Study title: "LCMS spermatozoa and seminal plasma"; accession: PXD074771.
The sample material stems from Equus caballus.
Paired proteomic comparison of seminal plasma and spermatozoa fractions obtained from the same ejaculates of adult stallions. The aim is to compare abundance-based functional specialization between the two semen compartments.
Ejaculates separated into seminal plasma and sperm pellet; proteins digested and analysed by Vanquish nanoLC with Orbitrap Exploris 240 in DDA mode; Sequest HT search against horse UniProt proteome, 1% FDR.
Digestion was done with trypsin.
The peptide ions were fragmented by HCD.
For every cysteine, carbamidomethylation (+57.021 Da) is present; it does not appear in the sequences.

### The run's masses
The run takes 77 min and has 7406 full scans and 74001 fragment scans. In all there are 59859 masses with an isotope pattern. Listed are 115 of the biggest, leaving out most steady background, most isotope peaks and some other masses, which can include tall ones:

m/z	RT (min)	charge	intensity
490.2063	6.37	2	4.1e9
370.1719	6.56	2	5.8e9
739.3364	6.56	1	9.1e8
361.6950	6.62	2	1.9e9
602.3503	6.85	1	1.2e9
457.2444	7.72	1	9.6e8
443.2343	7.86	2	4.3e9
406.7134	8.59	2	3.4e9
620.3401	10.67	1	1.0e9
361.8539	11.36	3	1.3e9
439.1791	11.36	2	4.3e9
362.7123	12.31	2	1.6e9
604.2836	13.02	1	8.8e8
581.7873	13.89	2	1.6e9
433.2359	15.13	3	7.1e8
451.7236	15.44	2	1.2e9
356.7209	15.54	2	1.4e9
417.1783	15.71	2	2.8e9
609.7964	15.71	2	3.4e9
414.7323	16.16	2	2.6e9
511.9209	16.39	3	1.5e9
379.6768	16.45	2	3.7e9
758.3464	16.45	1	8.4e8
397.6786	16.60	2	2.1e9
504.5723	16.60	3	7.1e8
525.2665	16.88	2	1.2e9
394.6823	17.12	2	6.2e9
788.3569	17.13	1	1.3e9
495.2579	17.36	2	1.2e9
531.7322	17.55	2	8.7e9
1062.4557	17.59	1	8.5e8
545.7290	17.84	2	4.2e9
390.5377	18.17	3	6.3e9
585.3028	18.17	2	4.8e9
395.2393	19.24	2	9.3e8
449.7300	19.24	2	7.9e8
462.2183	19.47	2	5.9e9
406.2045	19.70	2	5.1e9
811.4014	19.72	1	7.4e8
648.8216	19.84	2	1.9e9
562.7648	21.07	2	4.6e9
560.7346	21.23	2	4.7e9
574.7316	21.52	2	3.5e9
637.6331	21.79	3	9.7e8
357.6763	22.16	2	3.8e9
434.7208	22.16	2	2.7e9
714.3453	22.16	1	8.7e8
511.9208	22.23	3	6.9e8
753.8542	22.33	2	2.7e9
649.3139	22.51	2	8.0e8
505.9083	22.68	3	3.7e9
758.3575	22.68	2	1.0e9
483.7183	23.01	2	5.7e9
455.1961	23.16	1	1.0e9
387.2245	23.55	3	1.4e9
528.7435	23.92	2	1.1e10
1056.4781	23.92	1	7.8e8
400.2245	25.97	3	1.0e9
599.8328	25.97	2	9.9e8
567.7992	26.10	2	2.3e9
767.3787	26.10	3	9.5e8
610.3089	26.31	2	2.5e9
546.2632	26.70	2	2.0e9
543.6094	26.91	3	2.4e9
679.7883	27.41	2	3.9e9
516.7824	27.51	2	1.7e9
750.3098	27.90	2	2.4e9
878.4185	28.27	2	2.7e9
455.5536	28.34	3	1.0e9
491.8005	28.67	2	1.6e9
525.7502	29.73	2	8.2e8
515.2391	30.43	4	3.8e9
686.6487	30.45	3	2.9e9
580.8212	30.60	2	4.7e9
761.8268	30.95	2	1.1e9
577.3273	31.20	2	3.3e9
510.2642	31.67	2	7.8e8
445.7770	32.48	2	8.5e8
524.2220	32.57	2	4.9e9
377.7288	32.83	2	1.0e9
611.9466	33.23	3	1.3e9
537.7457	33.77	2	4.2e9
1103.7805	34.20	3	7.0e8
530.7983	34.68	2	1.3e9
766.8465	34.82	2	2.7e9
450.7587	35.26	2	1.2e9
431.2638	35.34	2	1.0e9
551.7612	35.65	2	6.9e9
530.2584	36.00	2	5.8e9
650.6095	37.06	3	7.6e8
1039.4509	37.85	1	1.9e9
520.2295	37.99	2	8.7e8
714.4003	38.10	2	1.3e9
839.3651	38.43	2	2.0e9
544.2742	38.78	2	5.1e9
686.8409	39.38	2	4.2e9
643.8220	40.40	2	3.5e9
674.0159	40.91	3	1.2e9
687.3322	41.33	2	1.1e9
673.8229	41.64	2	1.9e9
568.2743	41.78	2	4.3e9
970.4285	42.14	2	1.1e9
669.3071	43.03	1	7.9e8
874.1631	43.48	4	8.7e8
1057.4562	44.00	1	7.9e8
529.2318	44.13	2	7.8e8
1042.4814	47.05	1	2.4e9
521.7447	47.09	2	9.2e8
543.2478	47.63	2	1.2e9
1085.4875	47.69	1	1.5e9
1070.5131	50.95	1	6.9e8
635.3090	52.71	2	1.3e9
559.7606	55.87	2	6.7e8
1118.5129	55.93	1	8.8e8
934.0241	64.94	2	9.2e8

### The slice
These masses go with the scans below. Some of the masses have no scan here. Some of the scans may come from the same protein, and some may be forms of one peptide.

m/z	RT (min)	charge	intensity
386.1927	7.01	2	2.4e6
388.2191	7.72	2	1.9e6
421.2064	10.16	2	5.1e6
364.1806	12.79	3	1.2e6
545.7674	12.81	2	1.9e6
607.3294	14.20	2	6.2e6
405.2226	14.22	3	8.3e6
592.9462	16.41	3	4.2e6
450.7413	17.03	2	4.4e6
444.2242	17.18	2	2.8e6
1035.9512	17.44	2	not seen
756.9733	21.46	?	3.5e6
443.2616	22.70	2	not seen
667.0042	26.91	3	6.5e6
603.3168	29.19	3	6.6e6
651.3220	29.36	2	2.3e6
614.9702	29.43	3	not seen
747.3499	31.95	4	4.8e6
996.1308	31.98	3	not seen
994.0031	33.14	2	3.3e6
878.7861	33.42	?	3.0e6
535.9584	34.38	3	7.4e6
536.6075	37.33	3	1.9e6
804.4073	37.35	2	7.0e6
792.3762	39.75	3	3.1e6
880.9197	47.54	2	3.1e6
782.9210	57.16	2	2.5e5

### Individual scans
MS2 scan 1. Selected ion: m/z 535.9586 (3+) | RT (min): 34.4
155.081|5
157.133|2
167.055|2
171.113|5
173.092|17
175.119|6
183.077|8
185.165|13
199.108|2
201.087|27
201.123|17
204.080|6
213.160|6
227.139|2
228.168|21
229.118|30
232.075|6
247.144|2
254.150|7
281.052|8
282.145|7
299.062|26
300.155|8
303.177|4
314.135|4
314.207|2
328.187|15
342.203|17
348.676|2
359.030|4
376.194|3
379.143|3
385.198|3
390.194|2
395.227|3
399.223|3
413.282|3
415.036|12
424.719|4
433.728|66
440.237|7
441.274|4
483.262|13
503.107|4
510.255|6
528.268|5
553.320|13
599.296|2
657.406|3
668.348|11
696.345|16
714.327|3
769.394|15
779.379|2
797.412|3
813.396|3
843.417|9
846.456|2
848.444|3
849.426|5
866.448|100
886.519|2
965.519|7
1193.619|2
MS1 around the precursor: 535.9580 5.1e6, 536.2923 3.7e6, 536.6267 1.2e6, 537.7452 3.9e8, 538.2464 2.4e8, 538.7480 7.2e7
Fragment assignments: 175.119 is y1 +R; 303.177 is y2 +Q; 440.237 is y3 +H; 553.320 is y4 +I; 668.348 is y5 +D; 769.394 is y6 +T; 385.198 is y6^2; 866.448 is y7 +P; 433.728 is y7^2; 965.519 is y8 +V; 483.262 is y8^2; 1193.619 is y10 +DI; 201.087 is b2 +EA; 300.155 is b3 +V; 528.268 is b5 +LD; 376.194 is y6-H2O^2; 848.444 is y7-H2O; 849.426 is y7-NH3; 424.719 is y7-H2O^2; 183.077 is b2-H2O; 282.145 is b3-H2O; 395.227 is b4-H2O; 510.255 is b5-H2O; 173.092 is a2; 171.113 is int. AV; 185.165 is int. VL-CO; 199.108 is int. PT; 201.123 is int. LD-CO; 213.160 is int. VL; 229.118 is int. LD; 314.135 is int. PTD; 328.187 is int. VLD; 342.203 is int. LDI; 399.223 is int. AVLD; 441.274 is int. VLDI
Candidate: EAVLDIVPTDIHQR
Match probability: 0.99

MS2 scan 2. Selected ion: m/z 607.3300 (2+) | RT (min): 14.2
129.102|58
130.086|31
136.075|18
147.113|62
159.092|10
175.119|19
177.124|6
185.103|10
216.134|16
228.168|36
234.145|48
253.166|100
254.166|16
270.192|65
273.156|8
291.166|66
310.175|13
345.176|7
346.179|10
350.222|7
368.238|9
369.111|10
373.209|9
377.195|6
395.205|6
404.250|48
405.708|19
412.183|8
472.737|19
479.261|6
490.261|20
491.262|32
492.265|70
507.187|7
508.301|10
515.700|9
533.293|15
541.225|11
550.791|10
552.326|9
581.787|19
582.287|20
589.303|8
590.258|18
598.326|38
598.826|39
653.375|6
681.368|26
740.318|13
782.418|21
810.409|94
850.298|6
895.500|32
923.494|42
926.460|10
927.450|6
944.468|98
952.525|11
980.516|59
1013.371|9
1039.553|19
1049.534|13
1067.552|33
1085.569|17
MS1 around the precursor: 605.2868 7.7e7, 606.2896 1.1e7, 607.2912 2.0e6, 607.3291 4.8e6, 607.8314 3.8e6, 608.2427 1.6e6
Fragment assignments: 147.113 is y1 +K; 234.145 is y2 +S; 291.166 is y3 +G; 404.250 is y4 +L; 533.293 is y5 +E; 944.468 is y9; 472.737 is y9^2; 550.791 is y10^2 +R; 270.192 is b2 +IR; 552.326 is b5 +PGQ; 681.368 is b6 +E; 810.409 is b7 +E; 405.708 is b7^2; 923.494 is b8 +L; 980.516 is b9 +G; 1067.552 is b10 +S; 129.102 is y1-H2O; 130.086 is y1-NH3; 216.134 is y2-H2O; 273.156 is y3-H2O; 926.460 is y9-H2O; 927.450 is y9-NH3; 253.166 is b2-NH3; 350.222 is b3-NH3; 1049.534 is b10-H2O; 653.375 is a6; 782.418 is a7; 895.500 is a8; 952.525 is a9; 1039.553 is a10; 598.326 is prec-H2O^2; 412.183 is int. PGQE; 541.225 is int. PGQEE; 598.826 is prec-H2O^2 iso1
Candidate: IRPGQEELGSK
Match probability: 0.99

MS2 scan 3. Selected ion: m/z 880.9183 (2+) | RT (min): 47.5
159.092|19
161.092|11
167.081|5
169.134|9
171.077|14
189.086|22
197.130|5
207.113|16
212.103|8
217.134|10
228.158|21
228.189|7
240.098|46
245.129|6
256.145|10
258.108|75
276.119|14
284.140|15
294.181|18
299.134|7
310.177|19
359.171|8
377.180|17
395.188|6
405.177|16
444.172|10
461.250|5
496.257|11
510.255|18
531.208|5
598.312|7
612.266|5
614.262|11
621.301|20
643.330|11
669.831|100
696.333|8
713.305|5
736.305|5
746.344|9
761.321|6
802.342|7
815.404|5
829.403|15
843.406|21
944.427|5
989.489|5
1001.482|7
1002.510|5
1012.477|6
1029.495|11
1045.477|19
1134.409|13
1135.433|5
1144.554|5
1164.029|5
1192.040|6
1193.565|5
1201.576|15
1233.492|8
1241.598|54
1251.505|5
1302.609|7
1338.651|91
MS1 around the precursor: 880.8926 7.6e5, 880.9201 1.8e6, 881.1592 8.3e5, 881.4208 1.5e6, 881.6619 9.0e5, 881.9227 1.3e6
Fragment assignments: 310.177 is y2 +YK; 496.257 is y3 +W; 643.330 is y4 +F; 829.403 is y5 +W; 944.427 is y6 +D; 1045.477 is y7 +T; 1144.554 is y8 +V; 1241.598 is y9 +P; 621.301 is y9^2; 1338.651 is y10 +P; 669.831 is y10^2; 189.086 is b2 +ST; 276.119 is b3 +S; 171.077 is b2-H2O; 258.108 is b3-H2O; 405.177 is b4-H2O; 161.092 is a2; 169.134 is int. PV-CO; 197.130 is int. PV; 217.134 is int. FP-CO; 245.129 is int. FP; 294.181 is int. PPV; 510.255 is int. PPVTD; 696.333 is int. PPVTDW; 159.092 is imm W
Candidate: STSFPPVTDWFWYK
Match probability: 0.99

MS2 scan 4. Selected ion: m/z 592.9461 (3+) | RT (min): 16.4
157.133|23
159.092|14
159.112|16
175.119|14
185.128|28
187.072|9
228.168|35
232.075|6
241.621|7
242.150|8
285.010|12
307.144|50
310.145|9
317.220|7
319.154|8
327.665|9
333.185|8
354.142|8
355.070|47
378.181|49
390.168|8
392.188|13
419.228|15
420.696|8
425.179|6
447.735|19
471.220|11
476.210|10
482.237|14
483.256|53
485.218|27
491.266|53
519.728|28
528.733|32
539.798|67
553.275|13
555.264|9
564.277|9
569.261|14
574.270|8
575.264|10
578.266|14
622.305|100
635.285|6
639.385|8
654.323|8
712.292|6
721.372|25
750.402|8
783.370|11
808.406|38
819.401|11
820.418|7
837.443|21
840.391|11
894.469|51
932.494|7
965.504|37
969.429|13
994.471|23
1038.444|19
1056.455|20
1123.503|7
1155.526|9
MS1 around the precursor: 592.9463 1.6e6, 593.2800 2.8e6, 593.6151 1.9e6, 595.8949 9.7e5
Fragment assignments: 307.144 is y2 +CK; 378.181 is y3 +A; 491.266 is y4 +L; 622.305 is y5 +M; 721.372 is y6 +V; 808.406 is y7 +S; 994.471 is y9 +GE; 1123.503 is y10 +E; 482.237 is b4; 241.621 is b4^2; 553.275 is b5 +A; 654.323 is b6 +T; 327.665 is b6^2; 783.370 is b7 +E; 392.188 is b7^2; 840.391 is b8 +G; 420.696 is b8^2; 969.429 is b9 +E; 485.218 is b9^2; 1056.455 is b10 +S; 528.733 is b10^2; 1155.526 is b11 +V; 578.266 is b11^2; 319.154 is b6-NH3^2; 476.210 is b9-H2O^2; 1038.444 is b10-H2O; 519.728 is b10-H2O^2; 569.261 is b11-H2O^2; 157.133 is int. LA-CO; 185.128 is int. LA; 187.072 is int. EG; 232.075 is int. AC; 354.142 is int. SEH; 425.179 is int. SEHA
Candidate: KSEHATEGESVMLACK
Match probability: 0.99

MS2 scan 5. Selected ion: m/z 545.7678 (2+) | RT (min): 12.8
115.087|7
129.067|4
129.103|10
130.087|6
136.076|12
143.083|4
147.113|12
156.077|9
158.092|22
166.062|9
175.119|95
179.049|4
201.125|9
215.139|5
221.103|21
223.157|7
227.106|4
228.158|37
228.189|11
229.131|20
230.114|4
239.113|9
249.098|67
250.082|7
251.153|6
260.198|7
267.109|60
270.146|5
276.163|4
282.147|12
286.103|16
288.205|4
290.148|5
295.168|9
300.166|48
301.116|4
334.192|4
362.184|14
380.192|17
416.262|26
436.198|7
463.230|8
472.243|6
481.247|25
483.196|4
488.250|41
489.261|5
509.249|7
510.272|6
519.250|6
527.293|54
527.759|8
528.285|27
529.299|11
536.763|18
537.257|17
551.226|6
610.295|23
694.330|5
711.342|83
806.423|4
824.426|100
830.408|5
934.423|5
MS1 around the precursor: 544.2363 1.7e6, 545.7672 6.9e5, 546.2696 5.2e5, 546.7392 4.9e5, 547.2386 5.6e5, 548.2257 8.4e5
Fragment assignments: 175.119 is y1 +R; 509.249 is y4 +NGY; 610.295 is y5 +T; 711.342 is y6 +T; 824.426 is y7 +L; 267.109 is b2 +EH; 380.192 is b3 +L; 158.092 is y1-NH3; 806.423 is y7-H2O; 472.243 is y8-H2O^2; 249.098 is b2-H2O; 362.184 is b3-H2O; 463.230 is b4-H2O; 239.113 is a2; 536.763 is prec-H2O^2; 537.257 is prec-NH3^2; 215.139 is int. LT; 223.157 is int. HL-CO; 251.153 is int. HL; 136.076 is imm Y
Candidate: EHLTTNGYR
Match probability: 0.99

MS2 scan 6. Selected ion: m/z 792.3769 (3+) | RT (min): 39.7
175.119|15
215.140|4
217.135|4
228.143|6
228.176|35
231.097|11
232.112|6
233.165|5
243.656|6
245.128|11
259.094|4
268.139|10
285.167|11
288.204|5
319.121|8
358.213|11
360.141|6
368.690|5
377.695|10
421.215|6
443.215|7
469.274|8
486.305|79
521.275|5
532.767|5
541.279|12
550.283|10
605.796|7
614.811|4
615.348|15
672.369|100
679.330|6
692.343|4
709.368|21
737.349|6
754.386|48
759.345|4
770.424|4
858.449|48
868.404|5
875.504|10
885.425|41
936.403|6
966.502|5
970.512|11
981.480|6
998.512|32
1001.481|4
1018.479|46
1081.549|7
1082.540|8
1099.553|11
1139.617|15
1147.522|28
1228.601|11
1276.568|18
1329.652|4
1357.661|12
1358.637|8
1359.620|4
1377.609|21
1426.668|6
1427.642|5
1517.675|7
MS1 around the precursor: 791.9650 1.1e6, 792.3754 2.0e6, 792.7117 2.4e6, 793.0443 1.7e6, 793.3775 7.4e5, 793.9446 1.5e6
Fragment assignments: 175.119 is y1 +R; 288.204 is y2 +I; 486.305 is y4 +PT; 243.656 is y4^2; 615.348 is y5 +E; 672.369 is y6 +G; 858.449 is y7 +W; 1018.479 is y8 +C; 1147.522 is y9 +E; 1276.568 is y10 +E; 1377.609 is y11 +T; 285.167 is b2 +QR; 754.386 is b7; 377.695 is b7^2; 885.425 is b8 +M; 443.215 is b8^2; 998.512 is b9 +L; 1099.553 is b10 +T; 550.283 is b10^2; 1228.601 is b11 +E; 679.330 is b12^2 +E; 1517.675 is b13 +C; 759.345 is b13^2; 469.274 is y4-NH3; 421.215 is y7-NH3^2; 268.139 is b2-NH3; 368.690 is b7-H2O^2; 868.404 is b8-NH3; 981.480 is b9-NH3; 1081.549 is b10-H2O; 1082.540 is b10-NH3; 541.279 is b10-H2O^2; 605.796 is b11-H2O^2; 936.403 is b16-H2O^2; 970.512 is a9; 215.140 is int. LT; 231.097 is int. TE; 259.094 is int. EE; 360.141 is int. TEE
Candidate: QRPSLGDMLTEECWGEPTIR
Match probability: 0.99

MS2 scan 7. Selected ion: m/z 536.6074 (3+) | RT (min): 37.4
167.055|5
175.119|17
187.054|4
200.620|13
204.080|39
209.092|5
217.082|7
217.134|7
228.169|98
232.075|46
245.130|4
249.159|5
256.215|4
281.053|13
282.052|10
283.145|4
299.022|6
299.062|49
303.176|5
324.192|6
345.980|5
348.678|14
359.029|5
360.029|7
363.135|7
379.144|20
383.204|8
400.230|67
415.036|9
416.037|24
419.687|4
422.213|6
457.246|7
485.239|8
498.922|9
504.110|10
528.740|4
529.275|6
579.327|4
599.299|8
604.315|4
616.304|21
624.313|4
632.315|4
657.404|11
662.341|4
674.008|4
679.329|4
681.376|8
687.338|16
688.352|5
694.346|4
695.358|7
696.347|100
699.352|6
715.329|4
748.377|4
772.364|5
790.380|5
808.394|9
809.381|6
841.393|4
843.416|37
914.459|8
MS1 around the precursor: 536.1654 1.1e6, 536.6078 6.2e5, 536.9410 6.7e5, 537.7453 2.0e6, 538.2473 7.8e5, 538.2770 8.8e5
Fragment assignments: 175.119 is y1 +R; 303.176 is y3 +GA; 400.230 is y4 +P; 200.620 is y4^2; 529.275 is y5 +E; 616.304 is y6 +S; 687.338 is y7 +A; 808.394 is b7; 383.204 is y4-NH3; 209.092 is b2-H2O; 485.239 is b4-H2O; 632.315 is b5-H2O; 790.380 is b7-H2O
Candidate: EPIYFTGLASEPGAR
Match probability: 0.99

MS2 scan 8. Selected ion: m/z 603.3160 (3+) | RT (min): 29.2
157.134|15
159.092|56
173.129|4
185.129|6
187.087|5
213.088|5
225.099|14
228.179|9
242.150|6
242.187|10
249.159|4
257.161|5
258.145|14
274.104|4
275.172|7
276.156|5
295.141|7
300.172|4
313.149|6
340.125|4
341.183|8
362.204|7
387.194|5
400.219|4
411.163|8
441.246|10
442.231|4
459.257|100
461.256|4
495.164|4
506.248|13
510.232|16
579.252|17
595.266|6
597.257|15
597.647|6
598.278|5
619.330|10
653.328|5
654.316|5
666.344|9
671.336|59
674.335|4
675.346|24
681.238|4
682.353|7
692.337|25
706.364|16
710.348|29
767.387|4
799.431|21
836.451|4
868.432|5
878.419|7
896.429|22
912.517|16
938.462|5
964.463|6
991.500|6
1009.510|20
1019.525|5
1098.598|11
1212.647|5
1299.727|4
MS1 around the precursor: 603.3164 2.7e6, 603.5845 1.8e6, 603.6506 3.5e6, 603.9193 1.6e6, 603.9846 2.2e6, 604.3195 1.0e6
Fragment assignments: 275.172 is y2 +QK; 362.204 is y3 +S; 459.257 is y4 +P; 671.336 is y6 +PD; 799.431 is y7 +K; 400.219 is y7^2; 912.517 is y8 +L; 1098.598 is y9 +W; 225.099 is b2 +HS; 340.125 is b3 +D; 411.163 is b4 +A; 510.232 is b5 +V; 597.257 is b6 +S; 710.348 is b7 +I; 896.429 is b8 +W; 1009.510 is b9 +L; 675.346 is b12^2 +KPD; 767.387 is b14^2 +PS; 257.161 is y2-H2O; 258.145 is y2-NH3; 441.246 is y4-H2O; 442.231 is y4-NH3; 653.328 is y6-H2O; 654.316 is y6-NH3; 579.252 is b6-H2O; 692.337 is b7-H2O; 878.419 is b8-H2O; 991.500 is b9-H2O; 666.344 is b12-H2O^2; 682.353 is a7; 868.432 is a8; 597.647 is prec-NH3^3; 213.088 is int. PD; 242.187 is int. LK; 274.104 is int. SDA; 295.141 is int. PSQ-H2O; 300.172 is int. IW; 313.149 is int. PSQ; 341.183 is int. KPD; 159.092 is imm W
Candidate: HSDAVSIWLKPDPSQK
Match probability: 0.99

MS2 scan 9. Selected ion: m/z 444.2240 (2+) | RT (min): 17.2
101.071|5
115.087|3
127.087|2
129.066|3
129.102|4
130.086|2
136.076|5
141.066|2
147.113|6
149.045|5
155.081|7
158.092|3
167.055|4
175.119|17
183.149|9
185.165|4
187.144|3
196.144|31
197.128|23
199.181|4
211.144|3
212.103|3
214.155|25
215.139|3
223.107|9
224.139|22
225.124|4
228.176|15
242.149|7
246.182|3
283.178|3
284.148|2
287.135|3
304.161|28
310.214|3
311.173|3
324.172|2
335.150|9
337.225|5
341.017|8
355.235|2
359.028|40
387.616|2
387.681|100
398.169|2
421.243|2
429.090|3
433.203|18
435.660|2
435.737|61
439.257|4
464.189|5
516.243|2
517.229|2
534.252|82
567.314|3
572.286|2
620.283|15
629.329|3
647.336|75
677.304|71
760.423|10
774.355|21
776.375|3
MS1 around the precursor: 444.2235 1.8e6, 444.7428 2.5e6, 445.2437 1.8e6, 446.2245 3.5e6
Fragment assignments: 175.119 is y1 +R; 335.150 is y2 +C; 464.189 is y3 +E; 620.283 is y5 +GV; 677.304 is y6 +G; 774.355 is y7 +P; 387.681 is y7^2; 211.144 is b2 +LP; 158.092 is y1-NH3; 183.149 is a2; 212.103 is int. PGG; 311.173 is int. PGGV
Candidate: LPGGVECR
Match probability: 0.99
Likely co-fragmented peptide: QLITEER/2 at m/z 444.74, with 242.149 is b2; 304.161 is y2; 355.235 is b3; 433.203 is y3; 534.252 is y4; 647.336 is y5; 760.423 is y6

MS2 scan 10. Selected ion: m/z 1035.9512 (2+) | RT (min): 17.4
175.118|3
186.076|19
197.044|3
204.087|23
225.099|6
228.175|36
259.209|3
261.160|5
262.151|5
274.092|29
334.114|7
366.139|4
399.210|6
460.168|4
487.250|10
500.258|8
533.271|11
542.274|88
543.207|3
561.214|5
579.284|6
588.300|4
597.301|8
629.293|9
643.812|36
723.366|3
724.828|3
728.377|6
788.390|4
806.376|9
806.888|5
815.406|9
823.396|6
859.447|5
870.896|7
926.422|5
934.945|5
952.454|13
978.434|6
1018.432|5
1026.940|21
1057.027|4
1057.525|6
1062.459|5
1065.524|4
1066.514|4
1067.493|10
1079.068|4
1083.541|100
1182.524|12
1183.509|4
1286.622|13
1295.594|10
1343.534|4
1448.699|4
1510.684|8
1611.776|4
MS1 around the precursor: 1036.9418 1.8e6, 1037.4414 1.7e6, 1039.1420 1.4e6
Fragment assignments: 175.118 is y1 +R; 262.151 is y2 +S; 399.210 is y3 +H; 500.258 is y4 +T; 629.293 is y5 +E; 728.377 is y6 +V; 815.406 is y7 +S; 952.454 is y8 +H; 1067.493 is y9 +D; 1182.524 is y10 +D; 1295.594 is y11 +L; 1510.684 is y13 +SQ; 806.376 is y14^2 +T; 870.896 is y15^2 +E; 978.434 is y17^2 +SQ; 460.168 is b4; 561.214 is b5 +T; 1343.534 is b12; 926.422 is y16-NH3^2; 543.207 is b5-H2O; 1026.940 is prec-H2O^2
Candidate: DSQETSQLDDHSVETHSR
Match probability: 0.99

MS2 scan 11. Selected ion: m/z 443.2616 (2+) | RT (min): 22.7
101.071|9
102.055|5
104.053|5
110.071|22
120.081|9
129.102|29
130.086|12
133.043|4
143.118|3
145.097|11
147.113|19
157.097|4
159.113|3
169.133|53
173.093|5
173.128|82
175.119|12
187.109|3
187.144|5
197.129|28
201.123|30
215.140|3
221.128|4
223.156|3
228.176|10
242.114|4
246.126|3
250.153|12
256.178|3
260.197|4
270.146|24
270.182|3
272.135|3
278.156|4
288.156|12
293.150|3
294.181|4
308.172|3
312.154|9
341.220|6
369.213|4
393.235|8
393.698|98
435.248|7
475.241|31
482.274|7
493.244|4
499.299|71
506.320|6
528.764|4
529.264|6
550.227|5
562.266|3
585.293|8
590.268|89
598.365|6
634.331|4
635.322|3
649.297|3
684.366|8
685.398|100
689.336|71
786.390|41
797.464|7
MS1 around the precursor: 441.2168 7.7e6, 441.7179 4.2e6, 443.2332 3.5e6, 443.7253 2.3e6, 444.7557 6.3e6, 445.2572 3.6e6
Fragment assignments: 175.119 is y1 +R; 499.299 is y5; 250.153 is y5^2; 598.365 is y6 +V; 685.398 is y7 +S; 201.123 is b2 +TV; 288.156 is b3 +S; 272.135 is y3-NH3; 482.274 is y5-NH3; 270.146 is b3-H2O; 369.213 is b4-H2O; 173.128 is a2
Candidate: TVSVPLGGR
Match probability: 0.98

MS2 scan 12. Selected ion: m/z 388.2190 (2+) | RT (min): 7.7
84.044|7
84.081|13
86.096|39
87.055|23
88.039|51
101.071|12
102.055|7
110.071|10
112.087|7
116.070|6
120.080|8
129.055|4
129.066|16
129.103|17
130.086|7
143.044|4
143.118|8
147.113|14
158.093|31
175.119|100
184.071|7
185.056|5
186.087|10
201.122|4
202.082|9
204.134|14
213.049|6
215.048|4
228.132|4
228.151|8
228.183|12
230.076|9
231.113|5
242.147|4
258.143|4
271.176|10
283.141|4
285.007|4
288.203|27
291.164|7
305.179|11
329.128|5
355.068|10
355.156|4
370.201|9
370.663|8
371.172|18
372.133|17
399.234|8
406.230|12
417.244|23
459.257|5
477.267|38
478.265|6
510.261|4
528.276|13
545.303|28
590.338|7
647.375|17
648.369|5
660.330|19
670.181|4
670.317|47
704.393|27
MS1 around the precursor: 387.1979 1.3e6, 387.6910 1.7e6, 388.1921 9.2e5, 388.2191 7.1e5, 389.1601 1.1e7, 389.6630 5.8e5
Fragment assignments: 147.113 is y1 +K; 204.134 is y2 +G; 305.179 is y3 +T; 406.230 is y4 +T; 477.267 is y5 +A; 647.375 is y7 +GL; 704.393 is y8 +G; 129.066 is b2 +AG; 186.087 is b3 +G; 129.103 is y1-H2O; 130.086 is y1-NH3; 459.257 is y5-H2O; 101.071 is a2; 158.093 is a3; 228.132 is int. GGL; 242.147 is int. GLA; 84.081 is imm K-NH3; 86.096 is imm L/I
Candidate: AGGLATTGK
Match probability: 0.99

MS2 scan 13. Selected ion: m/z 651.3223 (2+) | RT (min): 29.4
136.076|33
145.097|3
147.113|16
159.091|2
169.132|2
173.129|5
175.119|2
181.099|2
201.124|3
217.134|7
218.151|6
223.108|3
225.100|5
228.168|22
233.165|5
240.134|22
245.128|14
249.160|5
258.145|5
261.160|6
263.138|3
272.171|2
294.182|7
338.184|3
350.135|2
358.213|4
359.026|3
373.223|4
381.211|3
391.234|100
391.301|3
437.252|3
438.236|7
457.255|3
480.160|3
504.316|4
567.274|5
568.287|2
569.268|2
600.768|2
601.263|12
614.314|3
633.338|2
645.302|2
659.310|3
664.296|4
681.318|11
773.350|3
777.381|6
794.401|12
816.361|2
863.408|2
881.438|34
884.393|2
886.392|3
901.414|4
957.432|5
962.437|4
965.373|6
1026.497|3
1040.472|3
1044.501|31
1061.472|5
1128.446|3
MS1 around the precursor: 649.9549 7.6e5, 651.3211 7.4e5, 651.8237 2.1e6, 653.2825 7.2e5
Fragment assignments: 147.113 is y1 +K; 218.151 is y2 +A; 381.211 is y3 +Y; 438.236 is y4 +G; 567.274 is y5 +E; 681.318 is y6 +N; 794.401 is y7 +L; 881.438 is y8 +S; 1044.501 is y9 +Y; 258.145 is b3 +GSI; 201.124 is y2-NH3; 664.296 is y6-NH3; 777.381 is y7-NH3; 1026.497 is y9-H2O; 240.134 is b3-H2O; 350.135 is int. EGY; 136.076 is imm Y
Candidate: GSIYSLNEGYAK
Match probability: 0.99

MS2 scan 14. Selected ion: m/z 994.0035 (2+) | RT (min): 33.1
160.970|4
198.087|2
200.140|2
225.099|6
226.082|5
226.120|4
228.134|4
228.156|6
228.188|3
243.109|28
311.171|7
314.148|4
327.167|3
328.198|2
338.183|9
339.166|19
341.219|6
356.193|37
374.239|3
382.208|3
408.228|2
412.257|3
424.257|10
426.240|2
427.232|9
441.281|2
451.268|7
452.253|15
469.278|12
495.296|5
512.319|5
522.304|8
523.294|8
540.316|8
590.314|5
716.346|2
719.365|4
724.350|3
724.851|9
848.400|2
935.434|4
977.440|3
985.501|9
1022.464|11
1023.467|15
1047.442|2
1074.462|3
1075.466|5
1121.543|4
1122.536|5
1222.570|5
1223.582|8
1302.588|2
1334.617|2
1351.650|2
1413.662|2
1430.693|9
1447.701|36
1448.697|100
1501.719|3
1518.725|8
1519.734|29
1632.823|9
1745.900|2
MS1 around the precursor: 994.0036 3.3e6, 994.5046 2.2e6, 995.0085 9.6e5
Fragment assignments: 374.239 is y3 +NLK; 590.314 is y5 +TD; 719.365 is y6 +E; 848.400 is y7 +E; 935.434 is y8 +S; 1022.464 is y9 +S; 1121.543 is y10 +V; 1222.570 is y11 +T; 1447.701 is y13 +PQ; 724.350 is y13^2; 1518.725 is y14 +A; 243.109 is b2 +QN; 356.193 is b3 +L; 469.278 is b4 +L; 540.316 is b5 +A; 1501.719 is y14-NH3; 225.099 is b2-H2O; 226.082 is b2-NH3; 338.183 is b3-H2O; 339.166 is b3-NH3; 451.268 is b4-H2O; 452.253 is b4-NH3; 522.304 is b5-H2O; 523.294 is b5-NH3; 328.198 is a3; 441.281 is a4; 512.319 is a5; 985.501 is prec-NH3^2; 200.140 is int. NL-CO; 226.120 is int. PQ; 228.134 is int. NL; 327.167 is int. PQT; 341.219 is int. NLL; 412.257 is int. NLLA
Candidate: QNLLAPQTVSSEETDNLK
Match probability: 0.99

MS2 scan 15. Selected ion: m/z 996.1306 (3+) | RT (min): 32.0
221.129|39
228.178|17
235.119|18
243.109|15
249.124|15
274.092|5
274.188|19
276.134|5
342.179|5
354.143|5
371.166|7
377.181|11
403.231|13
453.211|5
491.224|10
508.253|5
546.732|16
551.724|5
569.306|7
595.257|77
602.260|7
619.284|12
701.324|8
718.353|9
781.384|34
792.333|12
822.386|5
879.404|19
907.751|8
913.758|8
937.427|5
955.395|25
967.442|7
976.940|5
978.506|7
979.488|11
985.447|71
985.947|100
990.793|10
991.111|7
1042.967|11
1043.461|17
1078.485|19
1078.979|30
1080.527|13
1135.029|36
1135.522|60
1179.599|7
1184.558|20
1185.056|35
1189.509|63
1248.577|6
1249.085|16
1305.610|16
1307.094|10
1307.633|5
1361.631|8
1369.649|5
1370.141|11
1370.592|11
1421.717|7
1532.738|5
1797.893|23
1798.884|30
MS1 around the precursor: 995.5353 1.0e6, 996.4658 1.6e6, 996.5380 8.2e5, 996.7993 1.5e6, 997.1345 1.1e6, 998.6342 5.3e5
Fragment assignments: 274.188 is y2 +VR; 403.231 is y3 +E; 792.333 is y6 +CND; 955.395 is y7 +Y; 546.732 is y8^2 +H; 1189.509 is y9 +P; 595.257 is y9^2; 879.404 is y14^2; 985.447 is y16^2 +PD; 1042.967 is y17^2 +D; 1078.485 is y18^2 +A; 1135.029 is y19^2 +L; 1184.558 is y20^2 +V; 1248.577 is y21^2 +Q; 1305.610 is y22^2 +N; 1369.649 is y23^2 +Q; 249.124 is b2 +TF; 377.181 is b3 +Q; 491.224 is b4 +N; 619.284 is b5 +Q; 718.353 is b6 +V; 1797.893 is b16; 976.940 is y16-NH3^2; 602.260 is b5-NH3; 701.324 is b6-NH3; 221.129 is a2; 235.119 is int. PH; 243.109 is int. QN; 276.134 is int. FQ; 342.179 is int. NQV; 371.166 is int. QNQ; 985.947 is y16^2 iso1; 1043.461 is y17^2 iso1; 1078.979 is y18^2 iso1; 1135.522 is y19^2 iso1; 1185.056 is y20^2 iso1; 1249.085 is y21^2 iso1; 1370.141 is y23^2 iso1; 1798.884 is b16 iso1
Candidate: TFQNQVLADPDRPLSDPHYCNDEVR
Match probability: 0.99

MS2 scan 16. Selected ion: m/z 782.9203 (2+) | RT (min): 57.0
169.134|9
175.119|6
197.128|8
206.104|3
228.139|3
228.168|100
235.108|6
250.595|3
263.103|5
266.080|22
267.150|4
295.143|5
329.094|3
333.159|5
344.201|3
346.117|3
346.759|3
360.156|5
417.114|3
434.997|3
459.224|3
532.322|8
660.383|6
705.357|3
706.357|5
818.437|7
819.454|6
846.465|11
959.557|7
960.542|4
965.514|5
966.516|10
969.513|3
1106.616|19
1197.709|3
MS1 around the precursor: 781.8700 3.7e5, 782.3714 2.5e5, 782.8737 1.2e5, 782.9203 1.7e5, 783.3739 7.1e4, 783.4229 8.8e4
Fragment assignments: 175.119 is y1 +R; 532.322 is y4 +PFL; 660.383 is y5 +Q; 846.465 is y6 +W; 1106.616 is y8 +FL; 263.103 is b2 +DF; 360.156 is b3 +P; 459.224 is b4 +V; 235.108 is a2
Candidate: DFPVFLWQPFLR
Match probability: 0.99

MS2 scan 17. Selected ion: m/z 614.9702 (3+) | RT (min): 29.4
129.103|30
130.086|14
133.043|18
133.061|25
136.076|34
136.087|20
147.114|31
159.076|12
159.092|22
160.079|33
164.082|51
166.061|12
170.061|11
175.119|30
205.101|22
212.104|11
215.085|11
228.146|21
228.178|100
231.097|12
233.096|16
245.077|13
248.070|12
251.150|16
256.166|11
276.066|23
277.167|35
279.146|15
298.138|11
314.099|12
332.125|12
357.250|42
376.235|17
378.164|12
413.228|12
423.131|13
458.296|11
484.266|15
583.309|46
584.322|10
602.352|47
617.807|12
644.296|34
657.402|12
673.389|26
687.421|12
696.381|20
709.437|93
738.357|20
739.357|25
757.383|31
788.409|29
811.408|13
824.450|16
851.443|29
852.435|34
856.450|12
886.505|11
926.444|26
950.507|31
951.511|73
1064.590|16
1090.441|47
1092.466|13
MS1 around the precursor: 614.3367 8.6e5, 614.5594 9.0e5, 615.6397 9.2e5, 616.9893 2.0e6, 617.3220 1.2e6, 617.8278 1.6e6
Fragment assignments: 147.114 is y1 +K; 357.250 is y3 +PL; 458.296 is y4 +T; 602.352 is y6 +GS; 673.389 is y7 +A; 788.409 is y8 +D; 583.309 is b5; 696.381 is b6 +L; 811.408 is b7 +D; 926.444 is b8 +D; 129.103 is y1-H2O; 130.086 is y1-NH3
Candidate: KPDEILDDEDAGSTPLK
Match probability: 0.99

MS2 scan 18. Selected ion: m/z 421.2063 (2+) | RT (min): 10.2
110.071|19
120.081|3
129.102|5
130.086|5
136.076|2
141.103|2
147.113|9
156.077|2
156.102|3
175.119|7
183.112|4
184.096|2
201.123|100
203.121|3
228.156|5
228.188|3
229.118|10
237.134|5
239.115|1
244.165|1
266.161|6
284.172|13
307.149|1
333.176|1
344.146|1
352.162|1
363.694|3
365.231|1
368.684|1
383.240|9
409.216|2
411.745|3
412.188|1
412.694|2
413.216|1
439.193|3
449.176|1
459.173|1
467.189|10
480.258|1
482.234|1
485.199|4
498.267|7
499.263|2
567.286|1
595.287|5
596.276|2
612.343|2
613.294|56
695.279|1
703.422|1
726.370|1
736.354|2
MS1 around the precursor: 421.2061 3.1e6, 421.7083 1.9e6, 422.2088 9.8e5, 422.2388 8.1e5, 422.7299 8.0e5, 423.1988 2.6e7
Fragment assignments: 147.113 is y1 +K; 284.172 is y2 +H; 383.240 is y3 +V; 498.267 is y4 +D; 613.294 is y5 +D; 307.149 is y5^2; 363.694 is y6^2 +I; 229.118 is b2 +DI; 344.146 is b3 +D; 459.173 is b4 +D; 129.102 is y1-H2O; 130.086 is y1-NH3; 266.161 is y2-H2O; 365.231 is y3-H2O; 480.258 is y4-H2O; 595.287 is y5-H2O; 201.123 is a2; 412.694 is prec-NH3^2; 237.134 is int. VH; 352.162 is int. DVH; 467.189 is int. DDVH; 110.071 is imm H
Candidate: DIDDVHK
Match probability: 0.99

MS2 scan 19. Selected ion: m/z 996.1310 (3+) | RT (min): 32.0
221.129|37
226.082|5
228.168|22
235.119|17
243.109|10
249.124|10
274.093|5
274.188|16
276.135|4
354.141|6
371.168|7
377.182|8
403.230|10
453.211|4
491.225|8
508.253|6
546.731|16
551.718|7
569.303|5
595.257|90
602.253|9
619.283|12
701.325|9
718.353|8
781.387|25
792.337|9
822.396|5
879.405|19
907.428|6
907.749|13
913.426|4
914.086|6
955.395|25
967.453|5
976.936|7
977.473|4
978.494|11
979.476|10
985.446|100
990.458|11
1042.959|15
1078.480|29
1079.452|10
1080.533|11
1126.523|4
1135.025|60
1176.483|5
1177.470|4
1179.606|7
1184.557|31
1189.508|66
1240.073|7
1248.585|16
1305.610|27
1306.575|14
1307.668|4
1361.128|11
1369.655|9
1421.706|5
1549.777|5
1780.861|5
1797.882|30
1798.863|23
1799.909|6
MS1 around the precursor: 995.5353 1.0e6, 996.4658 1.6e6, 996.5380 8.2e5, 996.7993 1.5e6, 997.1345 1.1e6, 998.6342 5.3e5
The same precursor as scan 15 and at about the same time. The peaks in common include that scan's y14^2, y16^2, y17^2, y18^2, y19^2, y20^2, y21^2 and y22^2.
Fragment assignments: 274.188 is y2 +VR; 403.230 is y3 +E; 792.337 is y6 +CND; 955.395 is y7 +Y; 546.731 is y8^2 +H; 1189.508 is y9 +P; 595.257 is y9^2; 879.405 is y14^2; 985.446 is y16^2 +PD; 1042.959 is y17^2 +D; 1078.480 is y18^2 +A; 1135.025 is y19^2 +L; 1184.557 is y20^2 +V; 1248.585 is y21^2 +Q; 1305.610 is y22^2 +N; 913.426 is y23^3 +Q; 249.124 is b2 +TF; 377.182 is b3 +Q; 491.225 is b4 +N; 619.283 is b5 +Q; 718.353 is b6 +V; 1797.882 is b16; 976.936 is y16-NH3^2; 1240.073 is y21-NH3^2; 1361.128 is y23-NH3^2; 602.253 is b5-NH3; 701.325 is b6-NH3; 1780.861 is b16-NH3; 221.129 is a2; 990.458 is prec-NH3^3; 235.119 is int. PH; 243.109 is int. QN; 276.135 is int. FQ; 371.168 is int. QNQ
Candidate: TFQNQVLADPDRPLSDPHYCNDEVR
Match probability: 0.99

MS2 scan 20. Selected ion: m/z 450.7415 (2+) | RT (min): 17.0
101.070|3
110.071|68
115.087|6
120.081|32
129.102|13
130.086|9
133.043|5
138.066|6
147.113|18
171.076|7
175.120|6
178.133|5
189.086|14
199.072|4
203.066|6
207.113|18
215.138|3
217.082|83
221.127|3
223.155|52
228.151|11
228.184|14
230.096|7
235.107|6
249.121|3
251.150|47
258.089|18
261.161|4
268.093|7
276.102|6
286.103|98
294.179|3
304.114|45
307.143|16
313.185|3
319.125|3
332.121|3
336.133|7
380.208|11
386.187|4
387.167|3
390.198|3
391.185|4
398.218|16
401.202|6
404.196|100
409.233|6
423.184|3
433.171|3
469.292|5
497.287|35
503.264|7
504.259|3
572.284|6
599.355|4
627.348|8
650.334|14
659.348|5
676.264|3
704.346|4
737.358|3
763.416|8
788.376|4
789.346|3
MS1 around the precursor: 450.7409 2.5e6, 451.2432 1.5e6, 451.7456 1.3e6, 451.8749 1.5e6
Fragment assignments: 147.113 is y1 +K; 307.143 is y2 +C; 404.196 is y3 +P; 503.264 is y4 +V; 650.334 is y5 +F; 763.416 is y6 +L; 251.150 is b2 +HL; 398.218 is b3 +F; 497.287 is b4 +V; 129.102 is y1-H2O; 130.086 is y1-NH3; 386.187 is y3-H2O; 387.167 is y3-NH3; 380.208 is b3-H2O; 223.155 is a2; 469.292 is a4; 230.096 is int. PC-CO; 258.089 is int. PC; 261.161 is int. LF; 110.071 is imm H; 120.081 is imm F; 133.043 is imm C(cam)
Candidate: HLFVPCK
Match probability: 0.99

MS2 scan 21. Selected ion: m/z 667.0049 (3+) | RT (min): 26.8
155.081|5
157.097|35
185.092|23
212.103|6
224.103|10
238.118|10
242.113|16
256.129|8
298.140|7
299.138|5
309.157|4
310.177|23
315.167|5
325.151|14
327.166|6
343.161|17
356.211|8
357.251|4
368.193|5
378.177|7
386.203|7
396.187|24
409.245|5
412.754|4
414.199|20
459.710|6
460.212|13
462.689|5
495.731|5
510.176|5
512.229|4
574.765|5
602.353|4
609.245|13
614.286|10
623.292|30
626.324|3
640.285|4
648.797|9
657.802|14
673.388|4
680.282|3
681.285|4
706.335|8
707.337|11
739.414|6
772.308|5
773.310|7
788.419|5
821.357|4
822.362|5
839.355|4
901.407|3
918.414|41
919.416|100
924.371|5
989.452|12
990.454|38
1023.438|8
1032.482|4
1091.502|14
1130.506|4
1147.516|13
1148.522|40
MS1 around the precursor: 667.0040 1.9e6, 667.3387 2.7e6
Relative to scan 17, the neutral mass is about 156.10 Da heavier. Shared peaks include that scan's y3, y6, y7 and y8. Shifted by that mass: scan 17's b5 to 739.414 (b6 here).
Fragment assignments: 357.251 is y3 +PLK; 602.353 is y6 +GST; 673.388 is y7 +A; 788.419 is y8 +D; 1032.482 is y10 +DE; 1147.516 is y11 +D; 626.324 is b5; 739.414 is b6 +I; 386.203 is y8-NH3^2
Candidate: RKPDEILDDEDAGSTPLK
Match probability: 0.90

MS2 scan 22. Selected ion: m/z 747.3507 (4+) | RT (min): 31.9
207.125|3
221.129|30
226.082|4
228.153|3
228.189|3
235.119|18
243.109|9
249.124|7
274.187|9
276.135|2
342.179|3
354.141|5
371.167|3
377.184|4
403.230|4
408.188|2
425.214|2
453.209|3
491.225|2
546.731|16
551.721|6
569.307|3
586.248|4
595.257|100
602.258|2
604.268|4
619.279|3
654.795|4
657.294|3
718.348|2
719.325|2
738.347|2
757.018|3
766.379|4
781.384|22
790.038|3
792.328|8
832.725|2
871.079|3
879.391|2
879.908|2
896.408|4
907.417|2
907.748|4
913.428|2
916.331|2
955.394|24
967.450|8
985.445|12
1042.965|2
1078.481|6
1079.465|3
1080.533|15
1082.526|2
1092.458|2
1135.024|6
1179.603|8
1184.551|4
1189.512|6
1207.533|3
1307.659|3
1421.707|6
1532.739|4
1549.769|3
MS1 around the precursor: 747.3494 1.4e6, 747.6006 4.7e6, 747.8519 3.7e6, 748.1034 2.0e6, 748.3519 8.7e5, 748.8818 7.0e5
Same neutral mass as scan 19, at another charge and at about the same time. The peaks in common include scan 19's y9^2, y14^2, y16^2, y17^2, y18^2, y19^2, y20^2 and y23^3.
Fragment assignments: 274.187 is y2 +VR; 403.230 is y3 +E; 792.328 is y6 +CND; 955.394 is y7 +Y; 1092.458 is y8 +H; 546.731 is y8^2; 1189.512 is y9 +P; 595.257 is y9^2; 879.391 is y14^2; 985.445 is y16^2 +PD; 657.294 is y16^3; 1042.965 is y17^2 +D; 1078.481 is y18^2 +A; 719.325 is y18^3; 1135.024 is y19^2 +L; 757.018 is y19^3; 1184.551 is y20^2 +V; 790.038 is y20^3; 832.725 is y21^3 +Q; 913.428 is y23^3 +QN; 249.124 is b2 +TF; 377.184 is b3 +Q; 491.225 is b4 +N; 619.279 is b5 +Q; 718.348 is b6 +V; 586.248 is y9-H2O^2; 602.258 is b5-NH3; 221.129 is a2; 207.125 is int. PH-CO; 235.119 is int. PH; 243.109 is int. QN; 276.135 is int. FQ; 342.179 is int. NQV; 371.167 is int. QNQ
Candidate: TFQNQVLADPDRPLSDPHYCNDEVR
Match probability: 0.99

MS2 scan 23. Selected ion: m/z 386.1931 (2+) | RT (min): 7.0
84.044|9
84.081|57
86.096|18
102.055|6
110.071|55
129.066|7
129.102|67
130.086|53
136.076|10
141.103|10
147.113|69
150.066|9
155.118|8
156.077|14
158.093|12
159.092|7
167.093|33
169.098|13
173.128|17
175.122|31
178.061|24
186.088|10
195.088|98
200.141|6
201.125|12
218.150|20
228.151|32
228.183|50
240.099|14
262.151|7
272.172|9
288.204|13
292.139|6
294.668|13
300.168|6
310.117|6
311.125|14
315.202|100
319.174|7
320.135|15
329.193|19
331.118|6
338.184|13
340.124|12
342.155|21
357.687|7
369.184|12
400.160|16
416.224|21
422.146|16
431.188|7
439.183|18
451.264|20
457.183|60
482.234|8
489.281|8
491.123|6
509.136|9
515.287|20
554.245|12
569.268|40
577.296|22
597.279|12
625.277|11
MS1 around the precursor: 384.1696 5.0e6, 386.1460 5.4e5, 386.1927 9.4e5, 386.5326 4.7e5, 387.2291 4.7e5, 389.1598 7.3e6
Fragment assignments: 147.113 is y1 +K; 218.150 is y2 +A; 315.202 is y3 +P; 577.296 is y5 +FD; 357.687 is y6^2 +H; 195.088 is b2 +GH; 342.155 is b3 +F; 457.183 is b4 +D; 554.245 is b5 +P; 625.277 is b6 +A; 129.102 is y1-H2O; 130.086 is y1-NH3; 200.141 is y2-H2O; 201.125 is y2-NH3; 167.093 is a2; 597.279 is a6; 141.103 is int. PA-CO; 169.098 is int. PA; 400.160 is int. HFD; 84.081 is imm K-NH3; 110.071 is imm H
Candidate: GHFDPAK
Match probability: 0.99

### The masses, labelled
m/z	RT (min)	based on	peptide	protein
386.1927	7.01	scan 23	GHFDPAK	DDR1
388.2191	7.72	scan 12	AGGLATTGK	FBP1
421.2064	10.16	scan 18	DIDDVHK	SPP1
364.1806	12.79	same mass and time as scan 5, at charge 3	EHLTTNGYR	SORT1
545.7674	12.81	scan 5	EHLTTNGYR	SORT1
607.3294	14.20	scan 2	IRPGQEELGSK	Basigin (A0A3Q2GVR9)
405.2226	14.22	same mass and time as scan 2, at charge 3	IRPGQEELGSK	Basigin (A0A3Q2GVR9)
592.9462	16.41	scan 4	KSEHATEGESVMLACK	Basigin (A0A3Q2GVR9)
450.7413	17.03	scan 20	HLFVPCK	RNASE9
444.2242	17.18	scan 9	LPGGVECR	DDR1
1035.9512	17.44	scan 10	DSQETSQLDDHSVETHSR	SPP1
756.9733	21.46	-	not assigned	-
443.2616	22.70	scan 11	TVSVPLGGR	DDR1
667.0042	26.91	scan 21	RKPDEILDDEDAGSTPLK	Basigin (A0A3Q2GVR9)
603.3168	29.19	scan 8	HSDAVSIWLKPDPSQK	SPP1
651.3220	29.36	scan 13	GSIYSLNEGYAK	FBP1
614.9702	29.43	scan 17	KPDEILDDEDAGSTPLK	Basigin (A0A3Q2GVR9)
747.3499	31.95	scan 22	TFQNQVLADPDRPLSDPHYCNDEVR	RNASE9
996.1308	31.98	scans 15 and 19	TFQNQVLADPDRPLSDPHYCNDEVR	RNASE9
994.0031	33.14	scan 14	QNLLAPQTVSSEETDNLK	SPP1
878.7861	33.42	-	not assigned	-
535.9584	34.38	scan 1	EAVLDIVPTDIHQR	FBP1
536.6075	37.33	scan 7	EPIYFTGLASEPGAR	SORT1
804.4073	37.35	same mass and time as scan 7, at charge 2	EPIYFTGLASEPGAR	SORT1
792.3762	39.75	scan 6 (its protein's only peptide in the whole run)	QRPSLGDMLTEECWGEPTIR	WFDC11 (rests on one peptide)
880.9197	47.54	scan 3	STSFPPVTDWFWYK	Basigin (A0A3Q2GVR9)
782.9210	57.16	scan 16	DFPVFLWQPFLR	NIBAN1

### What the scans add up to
- Scans 1, 12 and 13: 3 peptides of Fructose-1,6-bisphosphatase 1 (FBP1, A0A3Q2H071). These scans cover residues 252-263 and 337-359 of its 383 residues.
- Scans 2, 3, 4, 17 and 21: 5 peptides of Basigin (A0A3Q2GVR9). These scans cover residues 48-58, 136-165 and 257-274 of its 293 residues.
- Scans 5 and 7: 2 peptides of Sortilin (SORT1, F6VZ05). These scans cover residues 606-620 and 749-757 of its 872 residues.
- Scans 8, 10, 14 and 18: 4 peptides of Secreted phosphoprotein 1 (SPP1, F7AYC1). These scans cover residues 36-69, 196-202 and 222-239 of its 313 residues.
- Scans 9, 11 and 23: 3 peptides of Epithelial discoidin domain-containing receptor 1 (DDR1, F7B0E0). These scans cover residues 47-53, 323-330 and 359-367 of its 939 residues.
- Scans 15, 19, 20 and 22: 2 peptides of Inactive ribonuclease-like protein 9 (RNASE9, A0A9L0S817). These scans cover residues 59-83 and 113-119 of its 201 residues.